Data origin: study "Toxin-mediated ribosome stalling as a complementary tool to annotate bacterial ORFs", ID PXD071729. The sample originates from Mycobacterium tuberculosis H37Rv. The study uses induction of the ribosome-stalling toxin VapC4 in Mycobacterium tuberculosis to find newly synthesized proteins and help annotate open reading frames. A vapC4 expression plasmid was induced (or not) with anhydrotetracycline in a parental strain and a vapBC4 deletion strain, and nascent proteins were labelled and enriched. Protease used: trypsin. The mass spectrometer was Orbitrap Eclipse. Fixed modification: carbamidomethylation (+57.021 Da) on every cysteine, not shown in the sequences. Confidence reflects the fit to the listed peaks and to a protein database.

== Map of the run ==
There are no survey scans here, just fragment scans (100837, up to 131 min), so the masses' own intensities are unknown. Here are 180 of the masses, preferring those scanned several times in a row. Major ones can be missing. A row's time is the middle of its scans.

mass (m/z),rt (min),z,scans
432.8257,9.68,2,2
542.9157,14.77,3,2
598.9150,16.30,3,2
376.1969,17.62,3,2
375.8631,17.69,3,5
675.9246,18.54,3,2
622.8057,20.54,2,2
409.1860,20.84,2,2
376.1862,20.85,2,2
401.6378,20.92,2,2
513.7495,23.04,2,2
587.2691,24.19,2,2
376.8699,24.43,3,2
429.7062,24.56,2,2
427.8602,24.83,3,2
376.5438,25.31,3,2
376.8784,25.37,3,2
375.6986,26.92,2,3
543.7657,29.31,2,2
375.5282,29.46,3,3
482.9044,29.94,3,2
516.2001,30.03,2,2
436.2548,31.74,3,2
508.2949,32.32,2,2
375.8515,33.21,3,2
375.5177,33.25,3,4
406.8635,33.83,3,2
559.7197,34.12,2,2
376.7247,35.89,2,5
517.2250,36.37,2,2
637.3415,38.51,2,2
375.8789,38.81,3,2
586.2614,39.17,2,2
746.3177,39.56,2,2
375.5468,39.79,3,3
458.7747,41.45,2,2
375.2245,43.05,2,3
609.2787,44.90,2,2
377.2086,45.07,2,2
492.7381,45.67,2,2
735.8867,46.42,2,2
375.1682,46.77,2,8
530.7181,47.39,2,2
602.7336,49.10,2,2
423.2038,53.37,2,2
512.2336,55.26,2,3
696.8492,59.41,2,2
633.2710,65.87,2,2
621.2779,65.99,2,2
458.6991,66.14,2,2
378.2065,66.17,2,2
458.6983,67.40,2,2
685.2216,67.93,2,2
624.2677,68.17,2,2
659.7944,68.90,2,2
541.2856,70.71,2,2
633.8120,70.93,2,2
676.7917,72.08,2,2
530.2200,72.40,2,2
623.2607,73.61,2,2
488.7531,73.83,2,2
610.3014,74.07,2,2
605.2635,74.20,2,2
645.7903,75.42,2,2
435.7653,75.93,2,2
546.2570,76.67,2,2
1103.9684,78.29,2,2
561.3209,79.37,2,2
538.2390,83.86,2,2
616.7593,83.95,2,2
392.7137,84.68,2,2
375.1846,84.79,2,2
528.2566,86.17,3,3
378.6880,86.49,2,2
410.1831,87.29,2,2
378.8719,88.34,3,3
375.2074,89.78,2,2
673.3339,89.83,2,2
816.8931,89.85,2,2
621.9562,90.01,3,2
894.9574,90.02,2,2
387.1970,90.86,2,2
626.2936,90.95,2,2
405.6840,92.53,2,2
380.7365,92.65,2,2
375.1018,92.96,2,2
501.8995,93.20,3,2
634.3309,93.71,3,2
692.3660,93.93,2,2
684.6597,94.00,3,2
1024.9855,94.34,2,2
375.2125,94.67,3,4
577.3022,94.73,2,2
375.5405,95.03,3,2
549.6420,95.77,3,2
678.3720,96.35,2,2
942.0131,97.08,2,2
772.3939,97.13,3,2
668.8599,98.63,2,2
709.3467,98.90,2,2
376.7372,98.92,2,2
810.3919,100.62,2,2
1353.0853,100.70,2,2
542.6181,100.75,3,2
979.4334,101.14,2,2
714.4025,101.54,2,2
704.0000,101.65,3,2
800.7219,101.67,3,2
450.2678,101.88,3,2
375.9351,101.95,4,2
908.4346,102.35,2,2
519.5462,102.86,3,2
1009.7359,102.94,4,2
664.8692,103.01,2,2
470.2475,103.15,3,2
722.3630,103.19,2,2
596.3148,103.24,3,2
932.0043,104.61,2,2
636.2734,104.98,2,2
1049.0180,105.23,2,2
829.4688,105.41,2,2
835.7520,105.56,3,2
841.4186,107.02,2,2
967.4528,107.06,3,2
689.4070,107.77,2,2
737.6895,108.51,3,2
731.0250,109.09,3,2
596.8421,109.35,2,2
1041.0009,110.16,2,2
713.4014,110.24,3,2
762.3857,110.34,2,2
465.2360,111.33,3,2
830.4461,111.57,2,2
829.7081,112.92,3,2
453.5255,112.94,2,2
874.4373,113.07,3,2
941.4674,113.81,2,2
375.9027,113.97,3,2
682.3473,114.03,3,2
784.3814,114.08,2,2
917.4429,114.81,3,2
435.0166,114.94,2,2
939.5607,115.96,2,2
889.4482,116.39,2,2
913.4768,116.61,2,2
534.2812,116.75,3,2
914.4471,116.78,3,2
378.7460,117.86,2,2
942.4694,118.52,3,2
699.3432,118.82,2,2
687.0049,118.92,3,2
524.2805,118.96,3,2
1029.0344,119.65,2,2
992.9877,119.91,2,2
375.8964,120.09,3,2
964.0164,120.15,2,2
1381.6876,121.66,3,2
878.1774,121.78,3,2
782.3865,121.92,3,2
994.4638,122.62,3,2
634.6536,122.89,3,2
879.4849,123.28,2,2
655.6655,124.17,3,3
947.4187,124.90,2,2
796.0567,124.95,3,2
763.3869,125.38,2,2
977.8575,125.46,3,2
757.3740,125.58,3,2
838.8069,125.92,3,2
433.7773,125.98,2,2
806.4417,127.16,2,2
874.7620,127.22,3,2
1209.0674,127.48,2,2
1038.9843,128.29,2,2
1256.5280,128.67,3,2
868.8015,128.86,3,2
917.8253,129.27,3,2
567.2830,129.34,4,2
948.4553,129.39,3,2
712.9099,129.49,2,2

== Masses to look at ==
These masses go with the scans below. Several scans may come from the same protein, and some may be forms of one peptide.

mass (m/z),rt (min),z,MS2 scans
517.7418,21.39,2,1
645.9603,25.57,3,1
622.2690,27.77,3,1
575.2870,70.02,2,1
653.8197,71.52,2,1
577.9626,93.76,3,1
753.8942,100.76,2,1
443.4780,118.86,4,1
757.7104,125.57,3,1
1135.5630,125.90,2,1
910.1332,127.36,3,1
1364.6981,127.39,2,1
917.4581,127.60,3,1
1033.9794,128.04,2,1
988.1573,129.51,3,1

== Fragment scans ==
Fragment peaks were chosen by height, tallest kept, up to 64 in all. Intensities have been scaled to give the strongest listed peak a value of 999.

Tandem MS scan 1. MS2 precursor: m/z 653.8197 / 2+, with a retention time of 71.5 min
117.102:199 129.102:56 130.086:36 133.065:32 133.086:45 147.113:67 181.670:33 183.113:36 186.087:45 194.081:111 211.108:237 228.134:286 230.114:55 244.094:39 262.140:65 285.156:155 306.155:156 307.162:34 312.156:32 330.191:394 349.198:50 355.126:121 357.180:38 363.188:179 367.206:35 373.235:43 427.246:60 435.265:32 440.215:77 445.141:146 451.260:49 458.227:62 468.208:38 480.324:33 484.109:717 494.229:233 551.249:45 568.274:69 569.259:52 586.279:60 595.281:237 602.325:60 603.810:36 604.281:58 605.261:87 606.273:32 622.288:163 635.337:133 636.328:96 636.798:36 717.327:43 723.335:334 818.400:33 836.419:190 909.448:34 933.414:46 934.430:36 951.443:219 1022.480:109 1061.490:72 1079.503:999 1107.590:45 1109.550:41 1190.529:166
Explained peaks: 1079.503 (y10), 723.335 (y6), 228.134 (b2), 211.108 (b2-NH3), 595.281 (y11-H2O(2+)), 494.229 (y4), 951.443 (y8), 836.419 (y7), 363.188 (y3), 1190.529 (y11-NH3), 622.288 (y5), 285.156 (b3), 1022.480 (y9), 605.261 (y5-NH3), 1061.490 (y10-H2O), 147.113 (y1), 262.140 (y2), 458.227 (DLTQ internal), 604.281 (y11(2+)), 129.102 (y1-H2O), 230.114 (TQ internal), 186.087 (QG internal), 244.094 (GAD internal), 357.180 (GADL internal), 130.086 (y1-NH3)
Suggested sequence: VQGADLTQMTDK (confident)

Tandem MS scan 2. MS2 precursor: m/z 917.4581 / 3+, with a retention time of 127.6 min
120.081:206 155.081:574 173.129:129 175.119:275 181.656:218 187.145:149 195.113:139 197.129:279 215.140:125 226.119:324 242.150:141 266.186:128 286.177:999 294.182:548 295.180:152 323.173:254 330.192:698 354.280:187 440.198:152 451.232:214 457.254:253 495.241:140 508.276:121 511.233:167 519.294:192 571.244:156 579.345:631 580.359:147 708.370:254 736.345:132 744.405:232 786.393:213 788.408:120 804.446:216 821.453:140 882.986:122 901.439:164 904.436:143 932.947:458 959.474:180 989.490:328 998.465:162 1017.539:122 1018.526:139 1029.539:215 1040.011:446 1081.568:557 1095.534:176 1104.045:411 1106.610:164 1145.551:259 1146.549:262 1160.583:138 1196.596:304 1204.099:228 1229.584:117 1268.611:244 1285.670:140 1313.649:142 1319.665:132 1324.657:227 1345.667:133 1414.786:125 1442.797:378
Explained peaks: nothing assigned
Suggested sequence: no peptide assigned

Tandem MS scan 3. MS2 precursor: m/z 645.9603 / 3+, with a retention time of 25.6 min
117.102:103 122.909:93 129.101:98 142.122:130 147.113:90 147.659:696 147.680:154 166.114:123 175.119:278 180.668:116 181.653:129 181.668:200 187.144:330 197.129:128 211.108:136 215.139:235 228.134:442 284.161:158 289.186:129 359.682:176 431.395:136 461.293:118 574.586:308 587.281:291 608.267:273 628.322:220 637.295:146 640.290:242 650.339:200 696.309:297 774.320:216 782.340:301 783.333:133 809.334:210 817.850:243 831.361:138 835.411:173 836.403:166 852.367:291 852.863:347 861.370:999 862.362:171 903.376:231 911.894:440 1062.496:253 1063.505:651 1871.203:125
Explained peaks: 861.370 (y15(2+)), 911.894 (y16(2+)), 852.863 (y15-NH3(2+)), 187.144 (a2), 574.586 (y15(3+)), 782.340 (y13(2+)), 696.309 (y11(2+)), 852.367 (y15-H2O(2+)), 175.119 (y1), 608.267 (y16(3+)), 817.850 (y14(2+)), 640.290 (parent-NH3(3+)), 215.139 (b2), 903.376 (y7-NH3), 809.334 (y14-NH3(2+)), 359.682 (y5(2+)), 284.161 (b3-H2O), 197.129 (b2-H2O), 166.114 (y2(2+))
Suggested sequence: LTSAGDDAERSDEEERR (confident)

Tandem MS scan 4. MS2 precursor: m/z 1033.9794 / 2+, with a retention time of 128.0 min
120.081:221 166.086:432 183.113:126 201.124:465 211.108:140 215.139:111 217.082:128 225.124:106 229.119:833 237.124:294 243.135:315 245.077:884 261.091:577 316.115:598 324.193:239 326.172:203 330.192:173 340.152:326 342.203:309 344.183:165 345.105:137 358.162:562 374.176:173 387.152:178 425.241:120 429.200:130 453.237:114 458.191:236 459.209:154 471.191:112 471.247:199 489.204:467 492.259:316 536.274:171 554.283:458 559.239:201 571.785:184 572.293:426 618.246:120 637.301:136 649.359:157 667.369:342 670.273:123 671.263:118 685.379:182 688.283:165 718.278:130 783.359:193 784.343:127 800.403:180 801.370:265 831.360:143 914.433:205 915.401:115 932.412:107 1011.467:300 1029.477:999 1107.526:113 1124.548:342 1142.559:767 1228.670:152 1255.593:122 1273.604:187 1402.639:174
Explained peaks: 1029.477 (b9), 245.077 (DE internal), 229.119 (b2), 1142.559 (b10), 316.115 (DEA internal), 261.091 (ME internal), 358.162 (ELD internal), 489.204 (DIME internal), 201.124 (a2), 554.283 (b5-H2O), 166.086 (y1), 572.293 (b5), 667.369 (b6-H2O), 1124.548 (b10-H2O), 340.152 (ELD-H2O internal), 243.135 (IE internal), 342.203 (b3), 1011.467 (b9-H2O), 237.124 (y2), 324.193 (b3-H2O), 458.191 (LDND internal), 120.081 (Imm-F), 326.172 (IET-H2O internal), 471.247 (b4), 1273.604 (b11), 685.379 (b6), 800.403 (b7), 387.152 (DEAA internal), 1402.639 (b12), 374.176 (IME internal), 344.183 (IET internal), 459.209 (ETLD internal), 211.108 (b2-H2O), 345.105 (DND internal), 429.200 (LDEA internal), 217.082 (DE-CO internal), 1255.593 (b11-H2O), 453.237 (b4-H2O), 215.139 (TL internal), 225.124 (IE-H2O internal)
Suggested sequence: EVIETLDNDIMELDEAAF (confident)

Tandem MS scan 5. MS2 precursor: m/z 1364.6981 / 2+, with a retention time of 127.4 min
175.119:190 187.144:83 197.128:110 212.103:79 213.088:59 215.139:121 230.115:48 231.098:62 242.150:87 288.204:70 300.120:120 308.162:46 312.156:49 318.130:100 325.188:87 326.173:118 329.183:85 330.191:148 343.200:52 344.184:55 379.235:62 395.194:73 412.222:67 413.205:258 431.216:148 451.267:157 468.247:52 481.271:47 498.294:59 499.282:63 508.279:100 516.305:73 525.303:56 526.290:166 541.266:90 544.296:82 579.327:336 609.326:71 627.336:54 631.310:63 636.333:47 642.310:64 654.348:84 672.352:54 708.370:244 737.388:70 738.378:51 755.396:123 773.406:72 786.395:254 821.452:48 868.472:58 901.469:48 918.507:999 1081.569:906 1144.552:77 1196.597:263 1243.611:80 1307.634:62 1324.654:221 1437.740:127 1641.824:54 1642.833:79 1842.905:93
Explained peaks: 918.507 (y7), 1081.569 (y8), 579.327 (y4), 1196.597 (y9), 413.205 (b4-H2O), 708.370 (y5), 1324.654 (y10), 175.119 (y1), 526.290 (b5-H2O), 451.267 (y3), 431.216 (b4), 1437.740 (y11), 755.396 (b7-H2O), 215.139 (b2), 300.120 (TES-H2O internal), 326.173 (b3-H2O), 197.128 (b2-H2O), 318.130 (TES internal), 1842.905 (y16), 325.188 (LQT-H2O internal), 242.150 (LQ internal), 329.183 (SLQ internal), 654.348 (b6-H2O), 187.144 (a2), 544.296 (b5), 212.103 (QT-H2O internal), 1642.833 (y13 M+1), 516.305 (a5), 773.406 (b7), 288.204 (y2), 631.310 (PIEQY internal), 1307.634 (y10-NH3), 231.098 (TE internal), 213.088 (TE-H2O internal), 868.472 (b8-H2O), 344.184 (b3), 672.352 (b6), 1641.824 (y13), 343.200 (LQT internal), 468.247 (PIEQ internal), 821.452 (y6), 230.115 (QT internal)
Suggested sequence: LTESLQTLGGSGFLQDYPIEQYIR (confident)

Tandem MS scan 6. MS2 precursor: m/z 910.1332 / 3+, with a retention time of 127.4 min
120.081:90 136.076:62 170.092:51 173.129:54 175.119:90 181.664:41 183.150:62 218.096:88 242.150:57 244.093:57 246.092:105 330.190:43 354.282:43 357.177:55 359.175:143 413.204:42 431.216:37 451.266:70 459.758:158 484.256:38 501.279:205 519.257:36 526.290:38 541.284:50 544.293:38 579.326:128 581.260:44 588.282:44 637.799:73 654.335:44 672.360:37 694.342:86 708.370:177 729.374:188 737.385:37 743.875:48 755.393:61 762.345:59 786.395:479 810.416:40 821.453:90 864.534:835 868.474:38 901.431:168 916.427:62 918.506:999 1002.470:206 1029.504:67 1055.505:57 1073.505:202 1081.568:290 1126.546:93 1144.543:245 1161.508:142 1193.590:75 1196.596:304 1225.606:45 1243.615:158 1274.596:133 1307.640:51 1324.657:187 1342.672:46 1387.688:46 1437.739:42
Same neutral mass as scan 5, at another charge and at about the same time. Shared peaks include that scan's y4, y5, y6, y7, y8, y9, y10 and y11.
Explained peaks: 918.506 (y7), 1196.596 (y9), 1081.568 (y8), 1324.657 (y10), 708.370 (y5), 459.758 (y7(2+)), 579.326 (y4), 120.081 (Imm-F), 175.119 (y1), 821.453 (y6), 451.266 (y3), 136.076 (Imm-Y), 755.393 (b7-H2O), 242.150 (LQ internal), 244.093 (QD internal), 357.177 (LQD internal), 1307.640 (y10-NH3), 541.284 (y8(2+)), 413.204 (b4-H2O), 1437.739 (y11), 526.290 (b5-H2O), 544.293 (b5), 868.474 (b8-H2O), 431.216 (b4), 672.360 (b6)
Suggested sequence: LTESLQTLGGSGFLQDYPIEQYIR (confident)
Probable second peptide in the scan: NMITGAAQMDGAILVVAATDGPMPQTR (3+), giving 246.092 (b2), 359.175 (b3), 501.279 (y4), 588.282 (b6), 729.374 (y6), 786.395 (y7), 1002.470 (y9), 1073.505 (y10), 1144.543 (y11), 1161.508 (b12), 1243.615 (y12), 1274.596 (b13)

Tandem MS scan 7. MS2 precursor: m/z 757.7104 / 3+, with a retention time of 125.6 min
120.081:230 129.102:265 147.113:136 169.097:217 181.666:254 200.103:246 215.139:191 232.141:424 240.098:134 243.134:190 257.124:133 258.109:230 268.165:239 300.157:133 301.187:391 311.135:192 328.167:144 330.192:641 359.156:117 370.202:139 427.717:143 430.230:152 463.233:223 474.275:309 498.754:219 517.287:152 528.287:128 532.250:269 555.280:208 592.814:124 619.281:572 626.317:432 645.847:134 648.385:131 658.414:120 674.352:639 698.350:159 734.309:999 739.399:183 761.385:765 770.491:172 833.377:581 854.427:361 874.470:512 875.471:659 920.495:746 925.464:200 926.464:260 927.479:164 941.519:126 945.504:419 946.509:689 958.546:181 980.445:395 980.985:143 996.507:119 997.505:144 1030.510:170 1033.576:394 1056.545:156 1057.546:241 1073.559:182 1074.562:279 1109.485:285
Explained peaks: 734.309 (y8), 920.495 (b10), 833.377 (y9), 619.281 (y7), 232.141 (y2), 980.445 (y10), 1033.576 (b11), 1109.485 (y11), 532.250 (y6), 129.102 (a2), 120.081 (Imm-F), 925.464 (b19-NH3(2+)), 645.847 (b13(2+)), 648.385 (b7), 359.156 (VDSG internal)
Suggested sequence: GVALAHVSGQIQEFVDSGAGN(+0.98)GR as its M+1 isotope (doubtful)

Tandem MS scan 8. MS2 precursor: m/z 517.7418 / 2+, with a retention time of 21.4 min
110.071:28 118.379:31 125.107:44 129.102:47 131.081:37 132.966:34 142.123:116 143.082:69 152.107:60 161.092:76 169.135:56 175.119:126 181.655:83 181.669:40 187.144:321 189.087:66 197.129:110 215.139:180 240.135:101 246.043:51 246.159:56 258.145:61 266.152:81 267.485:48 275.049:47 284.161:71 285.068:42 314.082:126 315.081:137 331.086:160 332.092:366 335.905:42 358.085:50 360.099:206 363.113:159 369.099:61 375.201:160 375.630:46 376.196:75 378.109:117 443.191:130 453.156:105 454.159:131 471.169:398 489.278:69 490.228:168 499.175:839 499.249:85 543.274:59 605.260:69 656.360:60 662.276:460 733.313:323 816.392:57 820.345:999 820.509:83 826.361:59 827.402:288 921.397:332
Explained peaks: 820.345 (y8), 662.276 (y6), 921.397 (y9), 733.313 (y7), 187.144 (a2), 215.139 (b2), 490.228 (y4), 375.201 (y3), 175.119 (y1), 197.129 (b2-H2O), 284.161 (b3-H2O), 605.260 (y5)
Suggested sequence: LTSAGDDAER (confident)

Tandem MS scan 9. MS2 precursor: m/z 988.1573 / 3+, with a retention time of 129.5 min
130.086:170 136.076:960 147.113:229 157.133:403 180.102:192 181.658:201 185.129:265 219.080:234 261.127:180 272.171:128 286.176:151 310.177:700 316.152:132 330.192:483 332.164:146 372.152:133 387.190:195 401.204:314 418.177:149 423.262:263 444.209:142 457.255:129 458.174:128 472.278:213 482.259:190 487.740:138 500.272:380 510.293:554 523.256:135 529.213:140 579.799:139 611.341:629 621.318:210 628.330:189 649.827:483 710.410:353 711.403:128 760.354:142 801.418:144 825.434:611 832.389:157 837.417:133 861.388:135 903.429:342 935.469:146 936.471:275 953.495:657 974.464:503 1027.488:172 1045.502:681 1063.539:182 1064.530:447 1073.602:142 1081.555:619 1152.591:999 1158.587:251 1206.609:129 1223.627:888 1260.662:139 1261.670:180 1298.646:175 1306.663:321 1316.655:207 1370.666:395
Explained peaks: 1152.591 (y10), 136.076 (Imm-Y), 1223.627 (y11), 310.177 (y2), 1045.502 (b11), 953.495 (y8), 611.341 (y5), 1081.555 (y9), 825.434 (y7), 510.293 (y4), 974.464 (b10), 1064.530 (y9-NH3), 157.133 (a2), 1370.666 (y12), 500.272 (b5), 710.410 (y6), 903.429 (b9), 1306.663 (y12-CH4SO), 401.204 (b4), 936.471 (y8-NH3), 185.129 (b2), 423.262 (y3), 1158.587 (b12), 219.080 (M(+15.99)A internal), 147.113 (y1), 472.278 (a5), 1316.655 (b14), 482.259 (b5-H2O), 628.330 (b6), 1063.539 (y9-H2O), 261.127 (LM(+15.99) internal), 1298.646 (b14-H2O), 1027.488 (b11-H2O), 130.086 (y1-NH3), 832.389 (b8), 286.176 (b3), 418.177 (M(+15.99)AAQ internal), 332.164 (LM(+15.99)A internal), 444.209 (TDVQ internal), 372.152 (QQD internal), 316.152 (TDV internal), 1206.609 (y11-NH3)
Suggested sequence: ALTDVQGM(+15.99)AAALTGYLM(+15.99)AAQQDVTSLYK (confident)

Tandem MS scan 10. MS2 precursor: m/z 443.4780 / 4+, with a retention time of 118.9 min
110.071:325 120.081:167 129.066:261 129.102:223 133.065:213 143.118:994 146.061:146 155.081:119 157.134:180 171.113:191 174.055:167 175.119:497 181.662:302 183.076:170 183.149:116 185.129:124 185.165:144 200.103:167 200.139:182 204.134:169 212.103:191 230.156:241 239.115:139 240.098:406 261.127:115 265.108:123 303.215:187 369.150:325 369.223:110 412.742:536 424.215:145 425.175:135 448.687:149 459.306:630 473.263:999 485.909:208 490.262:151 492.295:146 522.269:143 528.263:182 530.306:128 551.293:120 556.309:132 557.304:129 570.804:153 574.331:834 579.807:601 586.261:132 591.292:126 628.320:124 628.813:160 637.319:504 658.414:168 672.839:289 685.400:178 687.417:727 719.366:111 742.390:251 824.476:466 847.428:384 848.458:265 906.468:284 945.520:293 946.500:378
Explained peaks: 143.118 (a2), 574.331 (y5), 687.417 (y6), 459.306 (y4), 579.807 (y10(2+)), 412.742 (y7(2+)), 637.319 (y11(2+)), 175.119 (y1), 824.476 (y7), 110.071 (Imm-H), 672.839 (y12(2+)), 230.156 (y4(2+)), 171.113 (b2), 303.215 (y2), 200.103 (QA internal), 628.813 (y11-NH3(2+)), 570.804 (y10-H2O(2+)), 557.304 (y5-NH3), 628.320 (y11-H2O(2+)), 551.293 (y9(2+))
Suggested sequence: AVQQADGSW(+3.99)HIDGVKR (fairly confident)

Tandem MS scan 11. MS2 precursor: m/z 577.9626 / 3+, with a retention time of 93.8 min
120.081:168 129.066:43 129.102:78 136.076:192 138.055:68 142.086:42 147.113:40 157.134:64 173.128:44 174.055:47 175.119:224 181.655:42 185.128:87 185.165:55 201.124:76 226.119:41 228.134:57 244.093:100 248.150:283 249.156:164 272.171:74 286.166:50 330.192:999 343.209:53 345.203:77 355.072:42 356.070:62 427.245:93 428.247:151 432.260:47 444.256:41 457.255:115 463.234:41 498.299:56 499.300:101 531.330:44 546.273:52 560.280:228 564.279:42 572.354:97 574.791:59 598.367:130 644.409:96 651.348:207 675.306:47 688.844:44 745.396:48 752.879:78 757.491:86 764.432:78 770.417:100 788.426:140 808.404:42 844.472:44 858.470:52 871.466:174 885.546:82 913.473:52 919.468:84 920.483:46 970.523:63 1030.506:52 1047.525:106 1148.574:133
Compared with scan 1, the neutral mass is about 425.24 Da heavier. The peaks in common include scan 1's b2. Moved by the same mass: scan 1's y1 to 572.354 (y5 here), y3 to 788.426 (y7 here), y4 to 919.468 (y8 here), y5 to 1047.525 (y9 here), y6 to 1148.574 (y10 here).
Explained peaks: 175.119 (y1), 788.426 (y7), 1148.574 (y10), 1047.525 (y9), 244.093 (GAD internal), 770.417 (y7-H2O), 572.354 (y5), 919.468 (y8), 752.879 (y14(2+)), 272.171 (y2), 574.791 (y10(2+)), 228.134 (b2), 343.209 (y3), 1030.506 (y9-NH3), 688.844 (y12(2+)), 444.256 (y4)
Suggested sequence: VQGADLTQMTDKTAPR (confident)

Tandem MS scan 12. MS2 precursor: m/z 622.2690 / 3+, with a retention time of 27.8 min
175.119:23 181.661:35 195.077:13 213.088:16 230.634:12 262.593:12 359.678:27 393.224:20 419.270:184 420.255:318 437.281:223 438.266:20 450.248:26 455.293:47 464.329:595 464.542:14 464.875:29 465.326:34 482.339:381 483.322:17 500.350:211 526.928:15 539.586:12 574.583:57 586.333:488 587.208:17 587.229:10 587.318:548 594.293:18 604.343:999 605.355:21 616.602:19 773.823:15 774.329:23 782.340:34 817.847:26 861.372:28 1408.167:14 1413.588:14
Against scan 3, the neutral mass is about 71.07 Da lighter. The peaks in common include scan 3's y1, y5(2+), y13(2+), y14(2+), y15(2+) and y15(3+).
Explained peaks: 574.583 (y15(3+)), 782.340 (y13(2+)), 861.372 (y15(2+)), 359.678 (y5(2+)), 817.847 (y14(2+)), 175.119 (y1), 774.329 (y13-NH3(2+) M+1), 616.602 (parent-NH3(3+)), 213.088 (b2-H2O), 773.823 (y13-NH3(2+)), 230.634 (y3(2+))
Suggested sequence: (+42.01)-TSAGDDAERSDEEERR (fairly confident)

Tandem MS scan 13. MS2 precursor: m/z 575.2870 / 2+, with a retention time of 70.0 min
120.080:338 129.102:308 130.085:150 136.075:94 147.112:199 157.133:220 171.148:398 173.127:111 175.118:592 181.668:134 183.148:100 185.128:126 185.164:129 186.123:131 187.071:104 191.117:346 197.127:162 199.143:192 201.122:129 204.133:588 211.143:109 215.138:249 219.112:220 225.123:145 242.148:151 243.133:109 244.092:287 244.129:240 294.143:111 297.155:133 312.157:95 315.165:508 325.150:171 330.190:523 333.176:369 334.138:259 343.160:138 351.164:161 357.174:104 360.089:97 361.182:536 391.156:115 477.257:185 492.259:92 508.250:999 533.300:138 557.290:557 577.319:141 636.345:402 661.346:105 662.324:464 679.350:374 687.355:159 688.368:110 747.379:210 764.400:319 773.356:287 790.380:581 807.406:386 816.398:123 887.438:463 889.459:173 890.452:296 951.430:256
Explained peaks: 175.118 (y1), 790.380 (b7), 773.356 (b7-NH3), 215.138 (b2), 197.127 (b2-H2O), 688.368 (y6)
Suggested sequence: TLCSKAENAR (tentative)

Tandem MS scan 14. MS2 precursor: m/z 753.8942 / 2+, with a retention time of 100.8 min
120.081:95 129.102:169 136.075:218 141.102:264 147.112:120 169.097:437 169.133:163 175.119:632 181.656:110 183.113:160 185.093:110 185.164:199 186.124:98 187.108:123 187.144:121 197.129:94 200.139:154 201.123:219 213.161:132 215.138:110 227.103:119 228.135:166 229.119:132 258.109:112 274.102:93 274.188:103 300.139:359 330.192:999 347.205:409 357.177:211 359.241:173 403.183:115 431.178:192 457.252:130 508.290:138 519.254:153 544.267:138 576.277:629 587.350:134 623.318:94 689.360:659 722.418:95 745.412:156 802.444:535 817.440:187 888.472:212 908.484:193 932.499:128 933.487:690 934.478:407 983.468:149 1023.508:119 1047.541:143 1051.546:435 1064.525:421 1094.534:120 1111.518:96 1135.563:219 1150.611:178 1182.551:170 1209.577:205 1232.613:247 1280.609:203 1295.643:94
Explained peaks: 175.119 (y1), 1051.546 (y9), 201.123 (a2), 136.075 (Imm-Y), 888.472 (y8), 357.177 (b3), 817.440 (y7), 1150.611 (y10), 359.241 (y3), 587.350 (y5), 229.119 (b2)
Suggested sequence: VEQVYATELDALR (confident)
Probable second peptide in the scan: SGEPAMMLIGGDATR (2+), giving 274.102 (b3), 347.205 (y3), 519.254 (y5), 576.277 (y6), 689.360 (y7), 802.444 (y8), 933.487 (y9), 1064.525 (y10), 1135.563 (y11), 1232.613 (y12)

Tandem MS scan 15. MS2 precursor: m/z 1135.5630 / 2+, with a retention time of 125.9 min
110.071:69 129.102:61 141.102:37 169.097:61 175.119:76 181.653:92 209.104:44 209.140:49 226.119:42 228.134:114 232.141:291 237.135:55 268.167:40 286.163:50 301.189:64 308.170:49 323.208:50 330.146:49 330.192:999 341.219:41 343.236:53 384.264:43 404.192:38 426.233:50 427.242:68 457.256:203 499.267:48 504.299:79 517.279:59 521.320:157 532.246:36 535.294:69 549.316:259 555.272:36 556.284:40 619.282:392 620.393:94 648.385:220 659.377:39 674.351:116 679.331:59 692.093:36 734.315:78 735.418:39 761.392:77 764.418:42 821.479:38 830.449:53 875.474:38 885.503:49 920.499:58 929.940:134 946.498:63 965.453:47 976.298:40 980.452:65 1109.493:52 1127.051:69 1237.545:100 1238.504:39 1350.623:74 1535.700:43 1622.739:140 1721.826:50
Explained peaks: 619.282 (y7), 232.141 (y2), 549.316 (b6), 648.385 (b7), 521.320 (a6), 1622.739 (y16), 929.940 (y18(2+)), 228.134 (b3), 1237.545 (y12), 620.393 (a7), 734.315 (y8), 175.119 (y1), 1350.623 (y13), 110.071 (Imm-H), 1127.051 (parent-NH3(2+)), 980.452 (y10), 129.102 (a2), 920.499 (b10), 237.135 (HV internal), 1109.493 (y11), 323.208 (b4-H2O), 1721.826 (y17), 330.146 (y3-NH3), 209.140 (HV-CO internal), 308.170 (AHV internal), 965.453 (y19(2+)), 209.104 (AH internal), 1535.700 (y15), 341.219 (b4), 735.418 (b8), 404.192 (y4), 532.246 (y6)
Suggested sequence: GVALAHVSGQIQEFVDSGAGN(+0.98)GR (confident)

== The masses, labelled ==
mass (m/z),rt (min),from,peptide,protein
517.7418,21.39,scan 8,LTSAGDDAER,DUF3000 domain-containing protein (A0AAQ2U510)
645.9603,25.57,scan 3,LTSAGDDAERSDEEERR,DUF3000 domain-containing protein (A0AAQ2U510)
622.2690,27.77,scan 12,(+42.01)-TSAGDDAERSDEEERR,DUF3000 domain-containing protein (A0AAQ2U510)
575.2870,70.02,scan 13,TLCSKAENAR (uncertain),-
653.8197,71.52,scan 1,VQGADLTQMTDK,fadE5
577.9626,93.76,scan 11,VQGADLTQMTDKTAPR,fadE5
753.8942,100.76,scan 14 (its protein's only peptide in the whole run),VEQVYATELDALR,Rv0313 (rests on one peptide)
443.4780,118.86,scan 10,AVQQADGSW(+3.99)HIDGVKR,fadE5
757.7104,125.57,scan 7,GVALAHVSGQIQEFVDSGAGN(+0.98)GR as its M+1 isotope (only a guess),"fadE5, if the peptide is right"
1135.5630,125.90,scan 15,GVALAHVSGQIQEFVDSGAGN(+0.98)GR,fadE5
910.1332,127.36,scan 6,LTESLQTLGGSGFLQDYPIEQYIR,fadE5
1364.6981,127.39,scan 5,LTESLQTLGGSGFLQDYPIEQYIR,fadE5
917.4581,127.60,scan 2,unknown,-
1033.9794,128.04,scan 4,EVIETLDNDIMELDEAAF,fadE5
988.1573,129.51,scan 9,ALTDVQGM(+15.99)AAALTGYLM(+15.99)AAQQDVTSLYK,fadE5

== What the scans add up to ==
- Scans 1, 4, 5, 6, 9, 10, 11 and 15: 7 peptides of Broad-specificity linear acyl-CoA dehydrogenase FadE5 (fadE5, O53666). These scans cover residues 180-195, 327-342, 415-438, 467-489, 500-527 and 594-611 of its 611 residues. Scan 7 may belong here too.
- Scans 3, 8 and 12: 3 peptides of DUF3000 domain-containing protein (DKC2_2820, A0AAQ2U510). These scans cover residues 2-34 of its 278 residues.